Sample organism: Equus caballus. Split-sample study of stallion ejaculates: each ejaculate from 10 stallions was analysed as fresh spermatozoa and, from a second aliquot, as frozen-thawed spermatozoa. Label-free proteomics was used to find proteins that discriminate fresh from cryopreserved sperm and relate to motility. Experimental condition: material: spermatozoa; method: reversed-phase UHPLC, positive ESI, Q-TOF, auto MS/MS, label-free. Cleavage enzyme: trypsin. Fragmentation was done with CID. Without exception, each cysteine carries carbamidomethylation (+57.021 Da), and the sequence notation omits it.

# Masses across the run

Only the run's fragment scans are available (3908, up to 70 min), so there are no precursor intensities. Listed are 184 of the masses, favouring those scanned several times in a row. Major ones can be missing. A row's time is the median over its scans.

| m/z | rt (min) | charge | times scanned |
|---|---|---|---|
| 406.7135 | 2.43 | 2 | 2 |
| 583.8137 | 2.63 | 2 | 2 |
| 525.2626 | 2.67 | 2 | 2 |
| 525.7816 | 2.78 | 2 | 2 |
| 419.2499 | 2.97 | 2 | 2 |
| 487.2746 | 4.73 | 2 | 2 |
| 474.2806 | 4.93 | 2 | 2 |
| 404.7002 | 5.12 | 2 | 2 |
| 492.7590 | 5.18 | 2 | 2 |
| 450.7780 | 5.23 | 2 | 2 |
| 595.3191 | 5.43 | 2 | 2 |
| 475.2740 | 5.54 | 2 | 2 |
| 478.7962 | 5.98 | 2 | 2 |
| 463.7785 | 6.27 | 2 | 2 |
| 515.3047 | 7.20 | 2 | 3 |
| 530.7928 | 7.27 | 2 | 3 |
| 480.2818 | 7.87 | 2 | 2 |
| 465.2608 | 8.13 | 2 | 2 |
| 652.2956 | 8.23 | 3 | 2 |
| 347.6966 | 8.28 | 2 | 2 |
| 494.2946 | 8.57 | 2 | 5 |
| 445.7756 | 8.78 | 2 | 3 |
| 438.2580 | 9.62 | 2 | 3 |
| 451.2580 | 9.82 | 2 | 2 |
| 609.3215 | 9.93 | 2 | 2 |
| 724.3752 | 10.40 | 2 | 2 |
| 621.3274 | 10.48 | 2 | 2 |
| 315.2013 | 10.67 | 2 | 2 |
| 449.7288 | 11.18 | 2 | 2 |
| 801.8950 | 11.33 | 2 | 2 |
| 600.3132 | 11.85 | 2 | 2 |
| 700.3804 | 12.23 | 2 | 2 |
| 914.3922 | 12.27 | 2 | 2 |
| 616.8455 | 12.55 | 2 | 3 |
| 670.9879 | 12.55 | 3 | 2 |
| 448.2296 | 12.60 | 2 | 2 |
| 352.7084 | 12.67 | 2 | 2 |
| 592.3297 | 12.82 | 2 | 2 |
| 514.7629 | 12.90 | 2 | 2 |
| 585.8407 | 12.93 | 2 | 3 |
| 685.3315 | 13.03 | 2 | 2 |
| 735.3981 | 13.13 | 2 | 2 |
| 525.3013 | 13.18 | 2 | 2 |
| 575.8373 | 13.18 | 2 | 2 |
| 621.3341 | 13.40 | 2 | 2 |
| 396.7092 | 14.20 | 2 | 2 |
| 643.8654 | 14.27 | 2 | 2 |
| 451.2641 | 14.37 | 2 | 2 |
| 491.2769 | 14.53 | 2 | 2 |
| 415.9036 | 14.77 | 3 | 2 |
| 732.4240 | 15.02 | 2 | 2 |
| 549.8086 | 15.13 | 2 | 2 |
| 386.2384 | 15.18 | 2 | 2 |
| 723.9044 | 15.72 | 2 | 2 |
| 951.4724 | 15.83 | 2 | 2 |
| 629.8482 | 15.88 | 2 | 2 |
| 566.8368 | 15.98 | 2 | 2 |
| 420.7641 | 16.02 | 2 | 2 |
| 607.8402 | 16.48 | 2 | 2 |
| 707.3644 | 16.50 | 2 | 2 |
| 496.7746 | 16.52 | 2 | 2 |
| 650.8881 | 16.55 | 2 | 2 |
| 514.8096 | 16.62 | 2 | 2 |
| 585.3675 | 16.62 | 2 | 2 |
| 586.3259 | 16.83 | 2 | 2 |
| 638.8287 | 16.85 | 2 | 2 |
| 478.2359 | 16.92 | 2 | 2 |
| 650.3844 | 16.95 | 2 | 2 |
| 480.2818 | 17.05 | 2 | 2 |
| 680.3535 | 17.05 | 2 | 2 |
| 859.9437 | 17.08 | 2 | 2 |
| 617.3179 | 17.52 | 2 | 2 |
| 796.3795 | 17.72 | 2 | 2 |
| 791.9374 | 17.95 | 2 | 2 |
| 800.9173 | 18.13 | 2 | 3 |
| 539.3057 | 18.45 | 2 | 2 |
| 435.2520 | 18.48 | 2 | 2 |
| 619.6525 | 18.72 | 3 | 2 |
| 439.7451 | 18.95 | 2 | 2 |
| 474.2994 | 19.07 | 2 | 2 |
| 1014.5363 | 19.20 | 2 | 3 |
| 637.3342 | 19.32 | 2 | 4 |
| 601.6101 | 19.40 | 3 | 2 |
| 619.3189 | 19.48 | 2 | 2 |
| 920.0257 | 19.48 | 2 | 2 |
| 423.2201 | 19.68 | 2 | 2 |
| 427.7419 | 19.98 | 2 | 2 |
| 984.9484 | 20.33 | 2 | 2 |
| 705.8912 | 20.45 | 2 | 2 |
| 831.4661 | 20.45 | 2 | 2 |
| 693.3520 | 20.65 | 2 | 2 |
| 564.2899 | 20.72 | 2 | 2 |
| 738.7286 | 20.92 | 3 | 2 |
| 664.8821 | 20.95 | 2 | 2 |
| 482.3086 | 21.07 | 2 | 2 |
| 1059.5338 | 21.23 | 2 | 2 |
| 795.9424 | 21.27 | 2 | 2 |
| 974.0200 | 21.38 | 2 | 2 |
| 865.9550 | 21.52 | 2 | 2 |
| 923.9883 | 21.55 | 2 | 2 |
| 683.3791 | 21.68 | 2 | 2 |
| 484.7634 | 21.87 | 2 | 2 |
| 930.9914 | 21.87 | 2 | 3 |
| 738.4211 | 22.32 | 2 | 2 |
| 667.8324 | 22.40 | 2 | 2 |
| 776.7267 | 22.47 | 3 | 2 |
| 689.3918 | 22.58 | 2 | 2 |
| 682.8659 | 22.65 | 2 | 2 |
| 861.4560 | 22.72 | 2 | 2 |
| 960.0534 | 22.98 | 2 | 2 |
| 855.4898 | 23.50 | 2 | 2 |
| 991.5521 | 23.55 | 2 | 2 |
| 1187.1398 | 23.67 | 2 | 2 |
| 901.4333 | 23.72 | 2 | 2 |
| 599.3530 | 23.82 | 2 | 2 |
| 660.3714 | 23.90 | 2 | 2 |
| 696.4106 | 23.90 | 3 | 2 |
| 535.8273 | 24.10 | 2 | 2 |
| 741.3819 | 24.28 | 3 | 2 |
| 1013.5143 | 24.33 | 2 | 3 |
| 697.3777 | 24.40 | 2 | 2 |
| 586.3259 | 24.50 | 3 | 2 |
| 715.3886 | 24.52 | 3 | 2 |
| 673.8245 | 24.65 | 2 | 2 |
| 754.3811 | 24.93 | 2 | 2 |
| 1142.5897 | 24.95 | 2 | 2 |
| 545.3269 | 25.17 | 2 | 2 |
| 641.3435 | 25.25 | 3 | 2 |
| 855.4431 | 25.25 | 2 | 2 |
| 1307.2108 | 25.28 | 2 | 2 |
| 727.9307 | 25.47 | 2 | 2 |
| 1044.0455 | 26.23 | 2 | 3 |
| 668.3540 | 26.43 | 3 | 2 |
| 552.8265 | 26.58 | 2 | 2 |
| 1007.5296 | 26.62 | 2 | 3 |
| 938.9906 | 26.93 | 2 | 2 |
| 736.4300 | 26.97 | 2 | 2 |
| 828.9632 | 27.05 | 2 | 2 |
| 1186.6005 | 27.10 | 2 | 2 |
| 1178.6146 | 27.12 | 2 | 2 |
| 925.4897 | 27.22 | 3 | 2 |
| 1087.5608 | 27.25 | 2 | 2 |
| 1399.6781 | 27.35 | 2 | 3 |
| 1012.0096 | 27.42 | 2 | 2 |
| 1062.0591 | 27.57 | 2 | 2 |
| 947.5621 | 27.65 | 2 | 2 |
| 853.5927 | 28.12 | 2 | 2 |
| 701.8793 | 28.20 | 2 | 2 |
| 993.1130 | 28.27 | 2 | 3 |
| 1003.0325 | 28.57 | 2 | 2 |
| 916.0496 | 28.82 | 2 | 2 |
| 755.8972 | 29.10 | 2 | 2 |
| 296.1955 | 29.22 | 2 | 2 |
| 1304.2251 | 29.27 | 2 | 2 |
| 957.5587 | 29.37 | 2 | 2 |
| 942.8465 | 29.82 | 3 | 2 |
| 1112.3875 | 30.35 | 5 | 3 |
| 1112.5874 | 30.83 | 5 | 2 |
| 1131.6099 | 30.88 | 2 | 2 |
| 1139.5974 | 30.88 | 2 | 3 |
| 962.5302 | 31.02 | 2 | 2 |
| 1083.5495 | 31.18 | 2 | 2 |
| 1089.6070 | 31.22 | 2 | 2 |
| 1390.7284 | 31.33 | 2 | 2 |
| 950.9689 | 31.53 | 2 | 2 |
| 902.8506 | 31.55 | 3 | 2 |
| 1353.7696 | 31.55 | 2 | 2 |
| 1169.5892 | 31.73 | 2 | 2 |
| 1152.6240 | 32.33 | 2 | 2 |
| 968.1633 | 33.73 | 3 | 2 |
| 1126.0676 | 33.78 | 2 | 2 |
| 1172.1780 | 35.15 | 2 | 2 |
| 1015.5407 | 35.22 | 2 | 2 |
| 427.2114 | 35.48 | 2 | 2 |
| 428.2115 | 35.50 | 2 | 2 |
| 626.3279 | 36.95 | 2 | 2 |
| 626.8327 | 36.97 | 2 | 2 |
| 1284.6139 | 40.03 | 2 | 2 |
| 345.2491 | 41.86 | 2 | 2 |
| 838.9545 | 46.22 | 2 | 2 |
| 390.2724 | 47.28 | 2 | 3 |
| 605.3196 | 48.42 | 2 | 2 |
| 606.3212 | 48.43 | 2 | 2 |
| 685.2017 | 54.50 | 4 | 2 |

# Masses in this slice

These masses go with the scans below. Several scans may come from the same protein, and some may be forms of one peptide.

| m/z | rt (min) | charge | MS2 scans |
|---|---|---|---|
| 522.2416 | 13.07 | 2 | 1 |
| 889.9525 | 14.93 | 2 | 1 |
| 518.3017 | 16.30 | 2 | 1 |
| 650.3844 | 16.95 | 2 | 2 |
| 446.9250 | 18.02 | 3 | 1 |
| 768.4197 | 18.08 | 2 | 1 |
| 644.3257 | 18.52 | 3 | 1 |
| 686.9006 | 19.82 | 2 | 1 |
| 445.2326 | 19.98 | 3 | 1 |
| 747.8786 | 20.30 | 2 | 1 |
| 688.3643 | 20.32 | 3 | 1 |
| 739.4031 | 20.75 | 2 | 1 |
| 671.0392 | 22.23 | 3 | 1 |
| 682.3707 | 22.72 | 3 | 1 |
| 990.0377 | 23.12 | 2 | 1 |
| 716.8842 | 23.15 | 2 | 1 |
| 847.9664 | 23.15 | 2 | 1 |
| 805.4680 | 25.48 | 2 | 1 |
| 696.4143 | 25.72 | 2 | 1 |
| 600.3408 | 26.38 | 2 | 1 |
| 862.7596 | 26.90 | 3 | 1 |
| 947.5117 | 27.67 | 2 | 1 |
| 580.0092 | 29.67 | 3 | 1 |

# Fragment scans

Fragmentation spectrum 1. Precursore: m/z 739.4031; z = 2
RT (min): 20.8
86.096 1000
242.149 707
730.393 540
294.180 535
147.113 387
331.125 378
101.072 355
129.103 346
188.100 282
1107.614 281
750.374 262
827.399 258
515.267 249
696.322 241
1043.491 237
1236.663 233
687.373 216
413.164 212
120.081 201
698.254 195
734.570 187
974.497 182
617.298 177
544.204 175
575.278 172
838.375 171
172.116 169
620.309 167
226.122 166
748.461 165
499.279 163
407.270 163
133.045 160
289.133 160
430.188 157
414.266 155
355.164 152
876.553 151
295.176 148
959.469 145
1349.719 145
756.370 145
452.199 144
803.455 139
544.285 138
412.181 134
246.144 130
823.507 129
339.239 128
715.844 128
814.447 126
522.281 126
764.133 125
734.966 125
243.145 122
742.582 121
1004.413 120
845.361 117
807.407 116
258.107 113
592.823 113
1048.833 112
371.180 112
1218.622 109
Candidate peptides:
1. LQEACKDILLFK [0.99]
Labelled peaks:
mz,ion
147.113,y1+
294.180,y2+
407.270,y3+
748.461,y6+
876.553,y7+
1107.614,y9+
1236.663,y10+
242.149,b2+
592.823,b10++
129.103,y1-H2O+
730.393,precursor-H2O++
86.096,imm L/I
101.072,imm Q
120.081,imm F

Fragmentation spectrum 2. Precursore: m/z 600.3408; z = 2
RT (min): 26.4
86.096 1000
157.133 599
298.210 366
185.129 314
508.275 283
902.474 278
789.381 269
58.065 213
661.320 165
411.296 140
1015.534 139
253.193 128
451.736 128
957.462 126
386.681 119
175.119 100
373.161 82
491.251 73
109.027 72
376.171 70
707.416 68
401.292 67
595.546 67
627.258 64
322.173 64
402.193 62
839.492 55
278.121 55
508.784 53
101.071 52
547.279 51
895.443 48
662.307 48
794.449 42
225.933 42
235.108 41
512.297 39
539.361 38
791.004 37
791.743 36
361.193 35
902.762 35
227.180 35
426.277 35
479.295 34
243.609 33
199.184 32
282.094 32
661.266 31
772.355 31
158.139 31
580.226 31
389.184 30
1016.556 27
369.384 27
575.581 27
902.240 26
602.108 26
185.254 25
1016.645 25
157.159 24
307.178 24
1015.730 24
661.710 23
Candidate peptides:
1. ALIIQNWWR [0.99]
Labelled peaks:
mz,ion
175.119,y1+
361.193,y2+
547.279,y3+
661.320,y4+
789.381,y5+
902.474,y6+
451.736,y6++
1015.534,y7+
508.275,y7++
185.129,b2+
298.210,b3+
411.296,b4+
539.361,b5+
839.492,b7+
772.355,y5-NH3+
386.681,y5-NH3++
157.133,a2+
86.096,imm L/I
101.071,imm Q
158.139,a2+ isotope

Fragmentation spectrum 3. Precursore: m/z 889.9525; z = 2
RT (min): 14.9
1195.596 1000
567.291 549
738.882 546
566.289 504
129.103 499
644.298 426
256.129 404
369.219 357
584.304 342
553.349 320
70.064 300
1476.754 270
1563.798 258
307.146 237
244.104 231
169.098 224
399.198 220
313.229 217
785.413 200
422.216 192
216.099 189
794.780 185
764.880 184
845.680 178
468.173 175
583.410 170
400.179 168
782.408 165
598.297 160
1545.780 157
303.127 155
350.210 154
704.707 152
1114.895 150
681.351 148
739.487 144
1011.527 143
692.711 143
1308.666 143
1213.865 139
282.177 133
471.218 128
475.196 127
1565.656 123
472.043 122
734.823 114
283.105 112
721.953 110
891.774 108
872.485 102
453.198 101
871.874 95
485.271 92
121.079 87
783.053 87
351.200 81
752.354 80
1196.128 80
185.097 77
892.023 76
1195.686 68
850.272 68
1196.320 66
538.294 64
Candidate peptides:
1. SQSPALPSPEAQTGPSPK [0.99]
Labelled peaks:
mz,ion
485.271,y5+
785.413,y8+
1011.527,y10+
1195.596,y12+
598.297,y12++
1308.666,y13+
1476.754,y15+
738.882,y15++
1563.798,y16+
782.408,y16++
216.099,b2+
303.127,b3+
400.179,b4+
471.218,b5+
584.304,b6+
681.351,b7+
129.103,y1-H2O+
1545.780,y16-H2O+
566.289,b6-H2O+
256.129,internal-SPA
70.064,imm P

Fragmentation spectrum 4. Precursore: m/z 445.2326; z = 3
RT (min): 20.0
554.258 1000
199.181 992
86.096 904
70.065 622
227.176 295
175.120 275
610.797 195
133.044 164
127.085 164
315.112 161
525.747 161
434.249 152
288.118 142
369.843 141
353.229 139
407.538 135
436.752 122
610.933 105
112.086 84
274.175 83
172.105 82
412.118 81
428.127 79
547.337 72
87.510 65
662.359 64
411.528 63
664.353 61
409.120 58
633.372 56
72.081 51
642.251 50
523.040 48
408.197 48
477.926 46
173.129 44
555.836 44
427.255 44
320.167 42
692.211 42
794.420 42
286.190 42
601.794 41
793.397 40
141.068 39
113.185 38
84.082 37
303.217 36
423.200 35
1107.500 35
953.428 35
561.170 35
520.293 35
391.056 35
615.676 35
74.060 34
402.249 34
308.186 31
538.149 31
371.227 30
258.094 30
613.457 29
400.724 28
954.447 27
Candidate peptides:
1. LLGPCMDIMKR [0.99]
Labelled peaks:
mz,ion
175.120,y1+
303.217,y2+
434.249,y3+
547.337,y4+
274.175,y4++
662.359,y5+
793.397,y6+
953.428,y7+
525.747,y8++
1107.500,y9+
554.258,y9++
369.843,y9+++
610.797,y10++
407.538,y10+++
227.176,b2+
286.190,y2-NH3+
601.794,y10-H2O++
199.181,a2+
315.112,internal-GPC
70.065,imm P
84.082,imm K-NH3
86.096,imm L/I
112.086,imm R-NH3
133.044,imm C(cam)

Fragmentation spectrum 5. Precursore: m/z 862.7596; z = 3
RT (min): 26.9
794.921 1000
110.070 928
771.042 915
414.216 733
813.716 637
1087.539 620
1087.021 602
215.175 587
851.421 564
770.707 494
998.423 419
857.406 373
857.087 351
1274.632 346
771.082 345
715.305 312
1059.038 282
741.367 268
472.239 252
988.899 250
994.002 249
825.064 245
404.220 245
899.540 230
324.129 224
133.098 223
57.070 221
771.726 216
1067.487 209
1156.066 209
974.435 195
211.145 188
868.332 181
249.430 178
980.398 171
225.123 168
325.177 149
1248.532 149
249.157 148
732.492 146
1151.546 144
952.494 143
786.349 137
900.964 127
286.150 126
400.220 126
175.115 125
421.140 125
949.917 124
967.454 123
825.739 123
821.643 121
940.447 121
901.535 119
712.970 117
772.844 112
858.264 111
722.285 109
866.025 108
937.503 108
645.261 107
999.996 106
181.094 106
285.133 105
Candidate peptides:
1. IYHGEDAPDERWPWQASLLFR [0.90]
Labelled peaks:
mz,ion
794.921,y12++
900.964,y14++
994.002,y16++
1087.021,y18++
770.707,y19+++
825.064,y20+++
414.216,b3+
715.305,b6+
786.349,b7+
998.423,b9+
980.398,b9-H2O+
1067.487,b18-H2O++
249.157,a2+
857.087,precursor-NH3+++
324.129,internal-HGE
400.220,internal-QASL
110.070,imm H
771.042,y19+++ isotope

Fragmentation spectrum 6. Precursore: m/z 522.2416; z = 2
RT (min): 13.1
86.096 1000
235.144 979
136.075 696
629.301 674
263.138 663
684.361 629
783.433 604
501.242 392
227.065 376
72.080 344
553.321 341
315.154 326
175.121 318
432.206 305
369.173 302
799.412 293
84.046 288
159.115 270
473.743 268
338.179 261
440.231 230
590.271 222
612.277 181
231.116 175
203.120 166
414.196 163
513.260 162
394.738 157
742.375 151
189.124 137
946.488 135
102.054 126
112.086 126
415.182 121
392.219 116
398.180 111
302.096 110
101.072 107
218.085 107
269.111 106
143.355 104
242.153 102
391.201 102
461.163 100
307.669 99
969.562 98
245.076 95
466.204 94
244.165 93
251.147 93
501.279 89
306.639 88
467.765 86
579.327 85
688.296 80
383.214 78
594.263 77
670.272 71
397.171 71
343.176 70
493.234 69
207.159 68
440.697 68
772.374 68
Candidate peptides:
1. EDGLQYYR [0.99]
Labelled peaks:
mz,ion
175.121,y1+
338.179,y2+
501.242,y3+
629.301,y4+
315.154,y4++
742.375,y5+
799.412,y6+
245.076,b2+
302.096,b3+
415.182,b4+
612.277,y4-NH3+
306.639,y4-NH3++
227.065,b2-H2O+
397.171,b4-H2O+
688.296,b6-H2O+
102.054,a1+
414.196,internal-DGLQ
84.046,imm E-H2O
86.096,imm L/I
101.072,imm Q
112.086,imm R-NH3
136.075,imm Y

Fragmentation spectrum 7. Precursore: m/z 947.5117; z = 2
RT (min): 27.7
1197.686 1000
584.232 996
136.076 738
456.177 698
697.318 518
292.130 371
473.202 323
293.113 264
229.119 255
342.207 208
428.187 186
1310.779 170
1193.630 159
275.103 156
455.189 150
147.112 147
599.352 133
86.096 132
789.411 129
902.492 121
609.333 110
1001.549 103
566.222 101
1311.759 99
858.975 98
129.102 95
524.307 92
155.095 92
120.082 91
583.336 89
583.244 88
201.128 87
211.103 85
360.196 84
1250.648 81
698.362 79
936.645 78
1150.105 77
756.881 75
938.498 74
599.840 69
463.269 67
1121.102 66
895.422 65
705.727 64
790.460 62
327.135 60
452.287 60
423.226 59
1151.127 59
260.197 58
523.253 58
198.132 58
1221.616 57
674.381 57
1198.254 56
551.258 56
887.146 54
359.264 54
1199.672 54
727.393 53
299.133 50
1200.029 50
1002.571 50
Candidate peptides:
1. (ac)-SYYQLPVVIDNGSGVIK [0.90]
Labelled peaks:
mz,ion
147.112,y1+
260.197,y2+
359.264,y3+
674.381,y7+
789.411,y8+
902.492,y9+
1001.549,y10+
1197.686,y12+
599.352,y12++
1310.779,y13+
293.113,b2+
456.177,b3+
584.232,b4+
697.318,b5+
129.102,y1-H2O+
275.103,b2-H2O+
566.222,b4-H2O+
428.187,a3+
938.498,precursor-H2O++
229.119,internal-ID
292.130,internal-YQ
327.135,internal-YY
455.189,internal-YYQ
524.307,internal-PVVID
86.096,imm L/I
136.076,imm Y

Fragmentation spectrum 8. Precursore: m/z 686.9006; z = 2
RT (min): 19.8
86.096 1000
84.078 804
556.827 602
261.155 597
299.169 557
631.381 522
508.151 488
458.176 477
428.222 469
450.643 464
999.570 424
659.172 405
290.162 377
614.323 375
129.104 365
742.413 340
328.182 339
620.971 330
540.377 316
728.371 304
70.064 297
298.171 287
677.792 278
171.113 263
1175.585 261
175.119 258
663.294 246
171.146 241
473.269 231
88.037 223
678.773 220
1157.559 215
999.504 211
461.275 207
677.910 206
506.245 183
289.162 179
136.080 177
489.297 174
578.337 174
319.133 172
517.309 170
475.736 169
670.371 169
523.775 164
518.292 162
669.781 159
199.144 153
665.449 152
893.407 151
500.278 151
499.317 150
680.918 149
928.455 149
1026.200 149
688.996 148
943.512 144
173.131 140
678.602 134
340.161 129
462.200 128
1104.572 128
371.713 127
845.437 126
Candidate peptides:
1. FILSGIKPVENR [0.99]
Labelled peaks:
mz,ion
175.119,y1+
289.162,y2+
614.323,y5+
742.413,y6+
371.713,y6++
999.570,y9+
500.278,y9++
556.827,y10++
261.155,b2+
461.275,b4+
518.292,b5+
631.381,b6+
70.064,imm P
86.096,imm L/I

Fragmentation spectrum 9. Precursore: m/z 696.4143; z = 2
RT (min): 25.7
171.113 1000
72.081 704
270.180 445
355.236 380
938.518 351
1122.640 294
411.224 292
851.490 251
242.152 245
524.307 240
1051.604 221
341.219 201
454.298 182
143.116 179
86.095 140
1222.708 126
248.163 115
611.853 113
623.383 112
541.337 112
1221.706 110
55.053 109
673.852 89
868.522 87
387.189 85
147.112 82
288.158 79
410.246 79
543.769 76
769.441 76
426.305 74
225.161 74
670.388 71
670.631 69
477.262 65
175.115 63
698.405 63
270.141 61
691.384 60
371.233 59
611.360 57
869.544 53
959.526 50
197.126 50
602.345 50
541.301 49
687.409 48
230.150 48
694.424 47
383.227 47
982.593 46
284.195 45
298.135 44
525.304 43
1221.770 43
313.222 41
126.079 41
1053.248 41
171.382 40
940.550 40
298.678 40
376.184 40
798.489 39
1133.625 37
Candidate peptides:
1. VAVALSDLVIYTK [0.99]
Labelled peaks:
mz,ion
147.112,y1+
248.163,y2+
411.224,y3+
524.307,y4+
623.383,y5+
851.490,y7+
938.518,y8+
1051.604,y9+
1122.640,y10+
1221.706,y11+
611.360,y11++
171.113,b2+
270.180,b3+
341.219,b4+
454.298,b5+
541.337,b6+
769.441,b8+
868.522,b9+
230.150,y2-H2O+
602.345,y11-H2O++
143.116,a2+
313.222,a4+
426.305,a5+
687.409,precursor-H2O++
242.152,internal-AVA
284.195,internal-VAL
355.236,internal-AVAL
387.189,internal-ALSD
72.081,imm V
86.095,imm L/I
1222.708,y11+ isotope

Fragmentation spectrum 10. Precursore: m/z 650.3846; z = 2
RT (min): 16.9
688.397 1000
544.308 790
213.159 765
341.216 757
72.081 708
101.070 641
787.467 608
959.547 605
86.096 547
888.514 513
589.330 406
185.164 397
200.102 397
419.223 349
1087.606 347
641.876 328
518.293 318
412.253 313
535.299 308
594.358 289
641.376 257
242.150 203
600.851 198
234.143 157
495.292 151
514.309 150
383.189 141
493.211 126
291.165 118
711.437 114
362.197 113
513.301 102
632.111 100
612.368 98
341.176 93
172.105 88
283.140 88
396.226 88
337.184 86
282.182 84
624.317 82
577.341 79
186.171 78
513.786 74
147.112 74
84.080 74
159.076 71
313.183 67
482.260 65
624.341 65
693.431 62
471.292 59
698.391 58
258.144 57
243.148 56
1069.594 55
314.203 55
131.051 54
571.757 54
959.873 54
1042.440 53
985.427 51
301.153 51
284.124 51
Candidate peptides:
1. VLQATVVAVGAGSK [0.99]
Labelled peaks:
mz,ion
147.112,y1+
234.143,y2+
291.165,y3+
362.197,y4+
419.223,y5+
518.293,y6+
589.330,y7+
688.397,y8+
787.467,y9+
888.514,y10+
959.547,y11+
1087.606,y12+
544.308,y12++
600.851,y13++
213.159,b2+
341.216,b3+
412.253,b4+
513.301,b5+
612.368,b6+
711.437,b7+
1069.594,y12-H2O+
535.299,y12-H2O++
495.292,b5-H2O+
594.358,b6-H2O+
693.431,b7-H2O+
185.164,a2+
641.376,precursor-H2O++
641.876,precursor-NH3++
200.102,internal-QA
242.150,internal-LQ
313.183,internal-LQA
72.081,imm V
84.080,imm K-NH3
86.096,imm L/I
101.070,imm Q

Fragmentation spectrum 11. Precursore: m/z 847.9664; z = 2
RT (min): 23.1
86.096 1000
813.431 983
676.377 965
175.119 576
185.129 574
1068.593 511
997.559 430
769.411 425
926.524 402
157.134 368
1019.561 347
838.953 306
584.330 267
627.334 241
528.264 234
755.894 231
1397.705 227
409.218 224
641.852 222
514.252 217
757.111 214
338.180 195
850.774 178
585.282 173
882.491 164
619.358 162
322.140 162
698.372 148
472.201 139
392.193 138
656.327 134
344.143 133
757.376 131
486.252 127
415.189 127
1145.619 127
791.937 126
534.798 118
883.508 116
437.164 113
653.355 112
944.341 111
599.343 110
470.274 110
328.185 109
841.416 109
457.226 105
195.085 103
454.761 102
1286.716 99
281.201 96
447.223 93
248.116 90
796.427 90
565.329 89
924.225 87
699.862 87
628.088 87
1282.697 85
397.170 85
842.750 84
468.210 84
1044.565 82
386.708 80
Candidate peptides:
1. LALDDVAALHGPIAYR [0.99]
Labelled peaks:
mz,ion
175.119,y1+
338.180,y2+
409.218,y3+
619.358,y5+
676.377,y6+
813.431,y7+
926.524,y8+
997.559,y9+
1068.593,y10+
534.798,y10++
584.330,y11++
1282.697,y12+
641.852,y12++
1397.705,y13+
755.894,y14++
185.129,b2+
528.264,b5+
627.334,b6+
698.372,b7+
769.411,b8+
882.491,b9+
1019.561,b10+
1286.716,b13+
392.193,y3-NH3+
157.134,a2+
599.343,a6+
838.953,precursor-H2O++
344.143,internal-LDD
86.096,imm L/I

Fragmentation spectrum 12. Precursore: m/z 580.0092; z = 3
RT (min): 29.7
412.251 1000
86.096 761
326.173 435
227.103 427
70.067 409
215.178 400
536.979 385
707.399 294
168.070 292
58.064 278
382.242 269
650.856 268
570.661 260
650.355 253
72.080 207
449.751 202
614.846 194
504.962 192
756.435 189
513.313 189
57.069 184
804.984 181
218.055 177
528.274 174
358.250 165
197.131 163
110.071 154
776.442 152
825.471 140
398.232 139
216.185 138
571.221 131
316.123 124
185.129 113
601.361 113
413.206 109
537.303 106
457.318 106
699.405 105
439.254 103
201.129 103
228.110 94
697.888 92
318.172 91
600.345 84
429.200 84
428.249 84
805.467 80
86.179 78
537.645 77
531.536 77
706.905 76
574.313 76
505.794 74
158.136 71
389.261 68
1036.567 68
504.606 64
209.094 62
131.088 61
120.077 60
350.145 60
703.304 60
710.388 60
Candidate peptides:
1. ALEADLVLLTVSGPALR [0.90]
Labelled peaks:
mz,ion
513.313,y5+
600.345,y6+
699.405,y7+
185.129,b2+
825.471,b8+
72.080,imm V
86.096,imm L/I

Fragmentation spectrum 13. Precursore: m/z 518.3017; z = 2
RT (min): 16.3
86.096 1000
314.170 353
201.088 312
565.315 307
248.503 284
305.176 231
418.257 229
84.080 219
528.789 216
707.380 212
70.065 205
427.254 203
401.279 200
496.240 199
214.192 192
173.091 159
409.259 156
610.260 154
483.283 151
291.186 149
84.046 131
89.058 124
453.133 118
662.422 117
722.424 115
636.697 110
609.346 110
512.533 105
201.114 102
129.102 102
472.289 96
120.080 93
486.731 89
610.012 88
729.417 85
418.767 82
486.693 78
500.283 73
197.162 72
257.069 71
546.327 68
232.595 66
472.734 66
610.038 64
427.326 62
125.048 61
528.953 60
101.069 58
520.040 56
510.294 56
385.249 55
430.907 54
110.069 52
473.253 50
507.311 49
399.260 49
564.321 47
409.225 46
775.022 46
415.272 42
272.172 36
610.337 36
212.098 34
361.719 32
Candidate peptides:
1. AELLHSLPR [0.98]
Labelled peaks:
mz,ion
272.172,y2+
385.249,y3+
472.289,y4+
609.346,y5+
305.176,y5++
722.424,y6+
361.719,y6++
418.257,y7++
201.088,b2+
314.170,b3+
427.254,b4+
564.321,b5+
409.259,y7-H2O++
173.091,a2+
399.260,a4+
70.065,imm P
84.046,imm E-H2O
86.096,imm L/I
110.069,imm H

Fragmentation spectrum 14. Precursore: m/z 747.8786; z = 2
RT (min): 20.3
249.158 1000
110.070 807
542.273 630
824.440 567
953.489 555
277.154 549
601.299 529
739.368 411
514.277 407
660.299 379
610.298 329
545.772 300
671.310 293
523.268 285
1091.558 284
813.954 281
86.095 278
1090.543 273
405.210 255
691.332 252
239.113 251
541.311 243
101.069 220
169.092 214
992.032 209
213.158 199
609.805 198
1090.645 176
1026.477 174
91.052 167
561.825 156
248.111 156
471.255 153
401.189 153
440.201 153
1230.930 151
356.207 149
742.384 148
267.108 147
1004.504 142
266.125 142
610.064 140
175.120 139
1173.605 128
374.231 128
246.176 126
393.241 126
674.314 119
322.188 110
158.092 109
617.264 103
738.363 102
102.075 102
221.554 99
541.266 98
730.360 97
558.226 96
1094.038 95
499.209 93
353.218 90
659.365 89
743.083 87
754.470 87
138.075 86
Candidate peptides:
1. IYQHEGINAFFR [0.99]
Labelled peaks:
mz,ion
175.120,y1+
322.188,y2+
824.440,y7+
953.489,y8+
1090.543,y9+
545.772,y9++
609.805,y10++
691.332,y11++
277.154,b2+
405.210,b3+
542.273,b4+
671.310,b5+
158.092,y1-NH3+
523.268,y4-NH3+
601.299,y10-NH3++
249.158,a2+
514.277,a4+
739.368,precursor-NH3++
239.113,internal-HE-CO
266.125,internal-QH
267.108,internal-HE
558.226,internal-YQHE
86.095,imm L/I
101.069,imm Q
110.070,imm H

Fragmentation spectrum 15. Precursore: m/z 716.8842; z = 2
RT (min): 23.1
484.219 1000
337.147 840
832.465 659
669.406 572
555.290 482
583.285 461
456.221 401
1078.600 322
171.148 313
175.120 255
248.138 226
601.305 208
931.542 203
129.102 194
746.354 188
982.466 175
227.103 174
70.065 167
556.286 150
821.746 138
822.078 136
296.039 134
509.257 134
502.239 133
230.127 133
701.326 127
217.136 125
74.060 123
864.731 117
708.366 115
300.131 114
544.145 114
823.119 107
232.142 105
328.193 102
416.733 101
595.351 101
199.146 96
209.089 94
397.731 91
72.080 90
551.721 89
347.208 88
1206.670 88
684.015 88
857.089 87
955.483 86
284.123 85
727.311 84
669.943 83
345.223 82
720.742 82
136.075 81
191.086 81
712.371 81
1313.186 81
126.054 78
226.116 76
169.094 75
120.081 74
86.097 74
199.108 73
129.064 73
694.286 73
Candidate peptides:
1. EPQFVYPNIIGR [0.99]
Labelled peaks:
mz,ion
175.120,y1+
232.142,y2+
345.223,y3+
669.406,y6+
832.465,y7+
416.733,y7++
931.542,y8+
1078.600,y9+
1206.670,y10+
227.103,b2+
502.239,b4+
601.305,b5+
328.193,y3-NH3+
209.089,b2-H2O+
337.147,b3-H2O+
484.219,b4-H2O+
583.285,b5-H2O+
746.354,b6-H2O+
199.108,a2+
708.366,precursor-NH3++
70.065,imm P
72.080,imm V
86.097,imm L/I
120.081,imm F
136.075,imm Y

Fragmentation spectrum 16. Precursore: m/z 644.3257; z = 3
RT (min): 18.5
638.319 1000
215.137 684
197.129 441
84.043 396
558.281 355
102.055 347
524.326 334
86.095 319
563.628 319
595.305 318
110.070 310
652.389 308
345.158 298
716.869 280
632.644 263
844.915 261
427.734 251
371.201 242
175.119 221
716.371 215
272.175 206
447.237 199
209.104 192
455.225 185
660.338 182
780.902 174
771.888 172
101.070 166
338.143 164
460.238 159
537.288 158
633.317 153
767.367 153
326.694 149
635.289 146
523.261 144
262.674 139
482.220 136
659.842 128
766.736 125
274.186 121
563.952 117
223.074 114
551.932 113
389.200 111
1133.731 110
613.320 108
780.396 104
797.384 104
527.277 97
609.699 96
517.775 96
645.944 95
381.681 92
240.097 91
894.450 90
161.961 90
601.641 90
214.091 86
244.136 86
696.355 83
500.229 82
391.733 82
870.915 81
Candidate peptides:
1. ELEQLEHAAEEQHLVR [0.99]
Labelled peaks:
mz,ion
175.119,y1+
274.186,y2+
524.326,y4+
262.674,y4++
652.389,y5+
326.694,y5++
595.305,y10++
716.371,y12++
780.396,y13++
844.915,y14++
500.229,b4+
613.320,b5+
517.775,y9-H2O++
771.888,y13-NH3++
482.220,b4-H2O+
102.055,a1+
215.137,a2+
638.319,precursor-H2O+++
209.104,internal-HA
338.143,internal-EHA
84.043,imm E-H2O
86.095,imm L/I
101.070,imm Q
110.070,imm H
716.869,y12++ isotope
780.902,y13++ isotope

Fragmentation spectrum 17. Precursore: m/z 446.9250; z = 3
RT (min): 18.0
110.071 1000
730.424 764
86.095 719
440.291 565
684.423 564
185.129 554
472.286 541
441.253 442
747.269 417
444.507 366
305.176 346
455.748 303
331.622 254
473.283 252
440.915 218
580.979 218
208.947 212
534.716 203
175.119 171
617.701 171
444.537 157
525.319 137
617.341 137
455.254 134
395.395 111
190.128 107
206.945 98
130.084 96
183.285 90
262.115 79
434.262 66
Relative to scan 13, this peptide measures about 303.16 Da heavier. Recurring here: that scan's y4+ and y5++. Moved by the same mass: that scan's b3+ to 617.341 (b5+ here), b4+ to 730.424 (b6+ here).
Candidate peptides:
1. FRAELLHSLPR [0.90]
Labelled peaks:
mz,ion
175.119,y1+
472.286,y4+
305.176,y5++
617.341,b5+
730.424,b6+
455.254,y4-NH3+
441.253,precursor-NH3+++
86.095,imm L/I
110.071,imm H

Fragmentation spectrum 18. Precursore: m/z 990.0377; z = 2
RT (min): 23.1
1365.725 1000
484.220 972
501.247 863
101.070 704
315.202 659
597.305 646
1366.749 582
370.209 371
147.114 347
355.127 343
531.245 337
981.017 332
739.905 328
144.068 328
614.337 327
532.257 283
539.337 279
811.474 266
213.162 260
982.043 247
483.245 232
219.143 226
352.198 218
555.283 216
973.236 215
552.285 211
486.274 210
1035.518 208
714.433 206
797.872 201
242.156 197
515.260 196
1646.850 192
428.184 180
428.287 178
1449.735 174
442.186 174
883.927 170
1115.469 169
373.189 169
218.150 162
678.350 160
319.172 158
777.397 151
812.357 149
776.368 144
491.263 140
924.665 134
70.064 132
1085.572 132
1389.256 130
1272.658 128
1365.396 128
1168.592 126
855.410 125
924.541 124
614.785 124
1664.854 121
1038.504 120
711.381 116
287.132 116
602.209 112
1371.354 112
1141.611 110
Candidate peptides:
1. QLQMLPTQDLPSQALPAK [0.99]
Labelled peaks:
mz,ion
147.114,y1+
218.150,y2+
315.202,y3+
428.287,y4+
811.474,y8+
924.541,y9+
1365.725,y13+
739.905,y14++
370.209,b3+
501.247,b4+
614.337,b5+
711.381,b6+
1168.592,b10+
1664.854,b15+
352.198,b3-H2O+
483.245,b4-H2O+
484.220,b4-NH3+
597.305,b5-NH3+
1038.504,b9-NH3+
1646.850,b15-H2O+
101.070,a1+
981.017,precursor-H2O++
287.132,internal-SQA
373.189,internal-LQM
486.274,internal-LQML
70.064,imm P

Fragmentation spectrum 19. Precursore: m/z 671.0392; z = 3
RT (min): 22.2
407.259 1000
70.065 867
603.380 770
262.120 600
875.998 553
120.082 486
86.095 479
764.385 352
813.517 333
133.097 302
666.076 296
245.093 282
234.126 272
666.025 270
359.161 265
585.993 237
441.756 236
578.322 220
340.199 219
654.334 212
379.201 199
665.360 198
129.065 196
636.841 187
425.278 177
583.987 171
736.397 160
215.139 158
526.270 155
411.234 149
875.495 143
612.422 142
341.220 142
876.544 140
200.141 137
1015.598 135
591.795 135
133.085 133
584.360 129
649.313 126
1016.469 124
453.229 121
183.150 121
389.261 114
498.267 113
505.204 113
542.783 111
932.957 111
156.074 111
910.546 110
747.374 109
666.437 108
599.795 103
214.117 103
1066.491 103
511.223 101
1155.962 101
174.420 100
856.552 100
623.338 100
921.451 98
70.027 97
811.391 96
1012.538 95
Candidate peptides:
1. FNPNKAPIDSNPITLTIR [0.60]
Labelled peaks:
mz,ion
603.380,y5+
813.517,y7+
407.259,y7++
875.495,y16++
262.120,b2+
599.795,b11++
245.093,b2-NH3+
654.334,b6-H2O+
234.126,a2+
665.360,precursor-NH3+++
200.141,internal-KA
215.139,internal-IT
340.199,internal-PNK
411.234,internal-PNKA
425.278,internal-PITL
70.065,imm P
86.095,imm L/I
120.082,imm F

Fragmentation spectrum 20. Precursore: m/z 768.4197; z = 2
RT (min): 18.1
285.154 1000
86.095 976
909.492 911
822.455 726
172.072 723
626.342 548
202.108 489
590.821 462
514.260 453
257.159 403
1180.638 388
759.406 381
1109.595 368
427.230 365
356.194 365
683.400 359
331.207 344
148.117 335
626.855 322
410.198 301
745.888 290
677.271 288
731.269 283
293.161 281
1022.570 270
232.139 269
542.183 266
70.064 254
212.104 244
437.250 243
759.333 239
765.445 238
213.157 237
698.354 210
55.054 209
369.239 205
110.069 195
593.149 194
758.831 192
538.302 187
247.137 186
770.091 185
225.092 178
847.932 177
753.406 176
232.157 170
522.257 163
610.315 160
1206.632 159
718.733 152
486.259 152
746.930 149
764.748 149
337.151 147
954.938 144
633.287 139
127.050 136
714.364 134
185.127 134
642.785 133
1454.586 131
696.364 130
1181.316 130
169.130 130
Candidate peptides:
1. GNLAASLSGPHSIVGR [0.99]
Labelled peaks:
mz,ion
232.139,y2+
331.207,y3+
765.445,y7+
822.455,y8+
909.492,y9+
1022.570,y10+
1109.595,y11+
1180.638,y12+
590.821,y12++
626.342,y13++
172.072,b2+
285.154,b3+
356.194,b4+
427.230,b5+
514.260,b6+
714.364,b8+
410.198,b5-NH3+
610.315,b7-NH3+
696.364,b8-H2O+
257.159,a3+
759.406,precursor-H2O++
185.127,internal-LA
213.157,internal-IV
437.250,internal-HSIV
70.064,imm P
86.095,imm L/I
110.069,imm H

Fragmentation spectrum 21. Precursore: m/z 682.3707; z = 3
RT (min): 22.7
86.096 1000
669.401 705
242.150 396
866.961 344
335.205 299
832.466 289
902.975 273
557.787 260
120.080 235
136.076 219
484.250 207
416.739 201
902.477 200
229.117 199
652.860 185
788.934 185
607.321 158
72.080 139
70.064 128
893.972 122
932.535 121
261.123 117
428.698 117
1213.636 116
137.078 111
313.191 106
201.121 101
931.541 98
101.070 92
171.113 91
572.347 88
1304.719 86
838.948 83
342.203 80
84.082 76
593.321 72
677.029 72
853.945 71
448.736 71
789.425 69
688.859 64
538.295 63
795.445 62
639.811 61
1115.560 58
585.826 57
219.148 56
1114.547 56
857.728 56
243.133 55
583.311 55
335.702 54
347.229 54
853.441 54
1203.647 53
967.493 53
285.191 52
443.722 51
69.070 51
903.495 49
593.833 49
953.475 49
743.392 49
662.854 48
Against scan 15, this peptide measures about 612.34 Da heavier. The peaks in common include that scan's y6+, y7+, y7++ and y8+. Moved by the same mass: scan 15's b5+ to 1213.636 (b12+ here).
Candidate peptides:
1. AGLAGSREPQFVYPNIIGR [0.90]
Labelled peaks:
mz,ion
572.347,y5+
669.401,y6+
335.205,y6++
832.466,y7+
416.739,y7++
931.541,y8+
866.961,y15++
902.477,y16++
242.150,b3+
313.191,b4+
967.493,b10+
484.250,b10++
1114.547,b11+
557.787,b11++
1213.636,b12+
607.321,b12++
688.859,b13++
893.972,y16-NH3++
101.070,a2+
285.191,a4+
171.113,internal-GL
261.123,internal-YP
70.064,imm P
72.080,imm V
86.096,imm L/I
120.080,imm F
136.076,imm Y
902.975,y16++ isotope

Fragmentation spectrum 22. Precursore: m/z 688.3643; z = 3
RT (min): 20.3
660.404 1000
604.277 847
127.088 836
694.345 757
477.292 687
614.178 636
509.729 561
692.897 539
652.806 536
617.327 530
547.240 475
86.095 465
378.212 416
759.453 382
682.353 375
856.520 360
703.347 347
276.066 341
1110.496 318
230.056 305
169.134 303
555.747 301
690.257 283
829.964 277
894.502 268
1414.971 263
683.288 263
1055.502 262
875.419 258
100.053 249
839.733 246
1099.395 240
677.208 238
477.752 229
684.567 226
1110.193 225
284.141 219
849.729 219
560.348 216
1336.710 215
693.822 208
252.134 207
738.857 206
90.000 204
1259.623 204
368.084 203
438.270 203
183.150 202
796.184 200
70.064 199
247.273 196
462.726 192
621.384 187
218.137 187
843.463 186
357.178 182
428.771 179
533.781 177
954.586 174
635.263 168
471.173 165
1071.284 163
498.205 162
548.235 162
Candidate peptides:
1. CDLHRLEEGPPVTAVLTR [0.90]
Labelled peaks:
mz,ion
660.404,y6+
856.520,y8+
428.771,y8++
477.292,y9++
894.502,y16++
276.066,b2+
462.726,b7++
1110.496,b9+
555.747,b9++
604.277,b10++
652.806,b11++
547.240,b9-NH3++
693.822,b12-NH3++
682.353,precursor-H2O+++
252.134,internal-GPP
70.064,imm P
86.095,imm L/I

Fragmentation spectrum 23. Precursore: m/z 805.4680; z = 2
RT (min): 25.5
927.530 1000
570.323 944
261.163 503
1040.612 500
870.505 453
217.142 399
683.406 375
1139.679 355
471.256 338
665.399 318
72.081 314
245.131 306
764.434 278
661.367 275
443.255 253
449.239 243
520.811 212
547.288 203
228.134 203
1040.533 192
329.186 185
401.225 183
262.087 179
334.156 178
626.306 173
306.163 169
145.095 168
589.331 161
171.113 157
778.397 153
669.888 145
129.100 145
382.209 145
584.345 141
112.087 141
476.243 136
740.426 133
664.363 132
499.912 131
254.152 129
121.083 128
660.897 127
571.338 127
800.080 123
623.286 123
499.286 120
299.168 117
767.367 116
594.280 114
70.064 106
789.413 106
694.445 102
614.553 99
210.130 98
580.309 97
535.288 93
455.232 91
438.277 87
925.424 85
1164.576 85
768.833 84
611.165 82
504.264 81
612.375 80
Candidate peptides:
1. ATVQAVLGPLALETAR [0.85]
Labelled peaks:
mz,ion
476.243,y4+
589.331,y5+
870.505,y8+
927.530,y9+
1040.612,y10+
520.811,y10++
1139.679,y11+
669.888,y13++
471.256,b5+
570.323,b6+
683.406,b7+
740.426,b8+
660.897,y13-H2O++
661.367,y13-NH3++
254.152,b3-H2O+
382.209,b4-H2O+
665.399,b7-H2O+
145.095,a2+
171.113,internal-AV
228.134,internal-VQ
70.064,imm P
72.081,imm V
112.087,imm R-NH3

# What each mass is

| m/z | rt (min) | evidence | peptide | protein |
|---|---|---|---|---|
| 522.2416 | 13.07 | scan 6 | EDGLQYYR | PDHA2 |
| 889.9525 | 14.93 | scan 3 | SQSPALPSPEAQTGPSPK | HSPB9 |
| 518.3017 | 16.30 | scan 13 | AELLHSLPR | Actin like 9 (A0A3Q2HAZ2) |
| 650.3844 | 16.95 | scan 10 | VLQATVVAVGAGSK | HSPE1 |
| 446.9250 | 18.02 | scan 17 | FRAELLHSLPR | Actin like 9 (A0A3Q2HAZ2) |
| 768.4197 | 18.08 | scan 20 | GNLAASLSGPHSIVGR | SOD3 |
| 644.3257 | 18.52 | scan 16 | ELEQLEHAAEEQHLVR | FSIP2 |
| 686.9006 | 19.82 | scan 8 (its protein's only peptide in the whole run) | FILSGIKPVENR | SPMIP7 (rests on one peptide) |
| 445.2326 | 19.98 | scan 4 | LLGPCMDIMKR | PRKAR2A |
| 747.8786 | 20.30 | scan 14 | IYQHEGINAFFR | SLC25A31 |
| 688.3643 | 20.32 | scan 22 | CDLHRLEEGPPVTAVLTR | PDHA2 |
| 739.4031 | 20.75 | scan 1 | LQEACKDILLFK | PRKAR2A |
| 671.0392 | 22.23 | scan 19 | FNPNKAPIDSNPITLTIR (uncertain) | PLCZ1, if the peptide is right |
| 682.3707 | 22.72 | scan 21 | AGLAGSREPQFVYPNIIGR | ACTRT3 |
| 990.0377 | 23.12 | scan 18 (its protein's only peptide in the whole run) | QLQMLPTQDLPSQALPAK | MS4A14 (rests on one peptide) |
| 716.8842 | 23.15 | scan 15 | EPQFVYPNIIGR | ACTRT3 |
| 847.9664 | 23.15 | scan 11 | LALDDVAALHGPIAYR | IL4I1 |
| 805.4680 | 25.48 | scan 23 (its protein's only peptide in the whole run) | ATVQAVLGPLALETAR | SLC9B1 (rests on one peptide) |
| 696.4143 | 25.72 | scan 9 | VAVALSDLVIYTK | PLCZ1 |
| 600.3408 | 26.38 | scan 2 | ALIIQNWWR | IQCF1 |
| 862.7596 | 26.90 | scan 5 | IYHGEDAPDERWPWQASLLFR | tryptase (F6UD89) |
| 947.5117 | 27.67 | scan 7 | (ac)-SYYQLPVVIDNGSGVIK | ACTRT3 |
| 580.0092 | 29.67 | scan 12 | ALEADLVLLTVSGPALR | IL4I1 |

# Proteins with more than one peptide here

- Scans 1 and 4: 2 peptides of cAMP-dependent protein kinase type II-alpha regulatory subunit (PRKAR2A, A0A3Q2GUY5). These scans cover residues 136-147 and 376-386 of its 410 residues.
- Scans 6 and 22: 2 peptides of Pyruvate dehydrogenase E1 component subunit alpha (PDHA2, A0A5F5PZG6). These scans cover residues 90-115 of its 439 residues.
- Scans 7, 15 and 21: 3 peptides of Actin related protein T3 (ACTRT3, A0A3Q2HJJ5). These scans cover residues 2-37 of its 372 residues.
- Scans 11 and 12: 2 peptides of L-amino-acid oxidase (IL4I1, A0A5F5PJ15). These scans cover residues 334-350 and 440-455 of its 581 residues.
- Scans 13 and 17: 2 peptides of Actin like 9 (A0A3Q2HAZ2). These scans cover residues 398-408 of its 460 residues.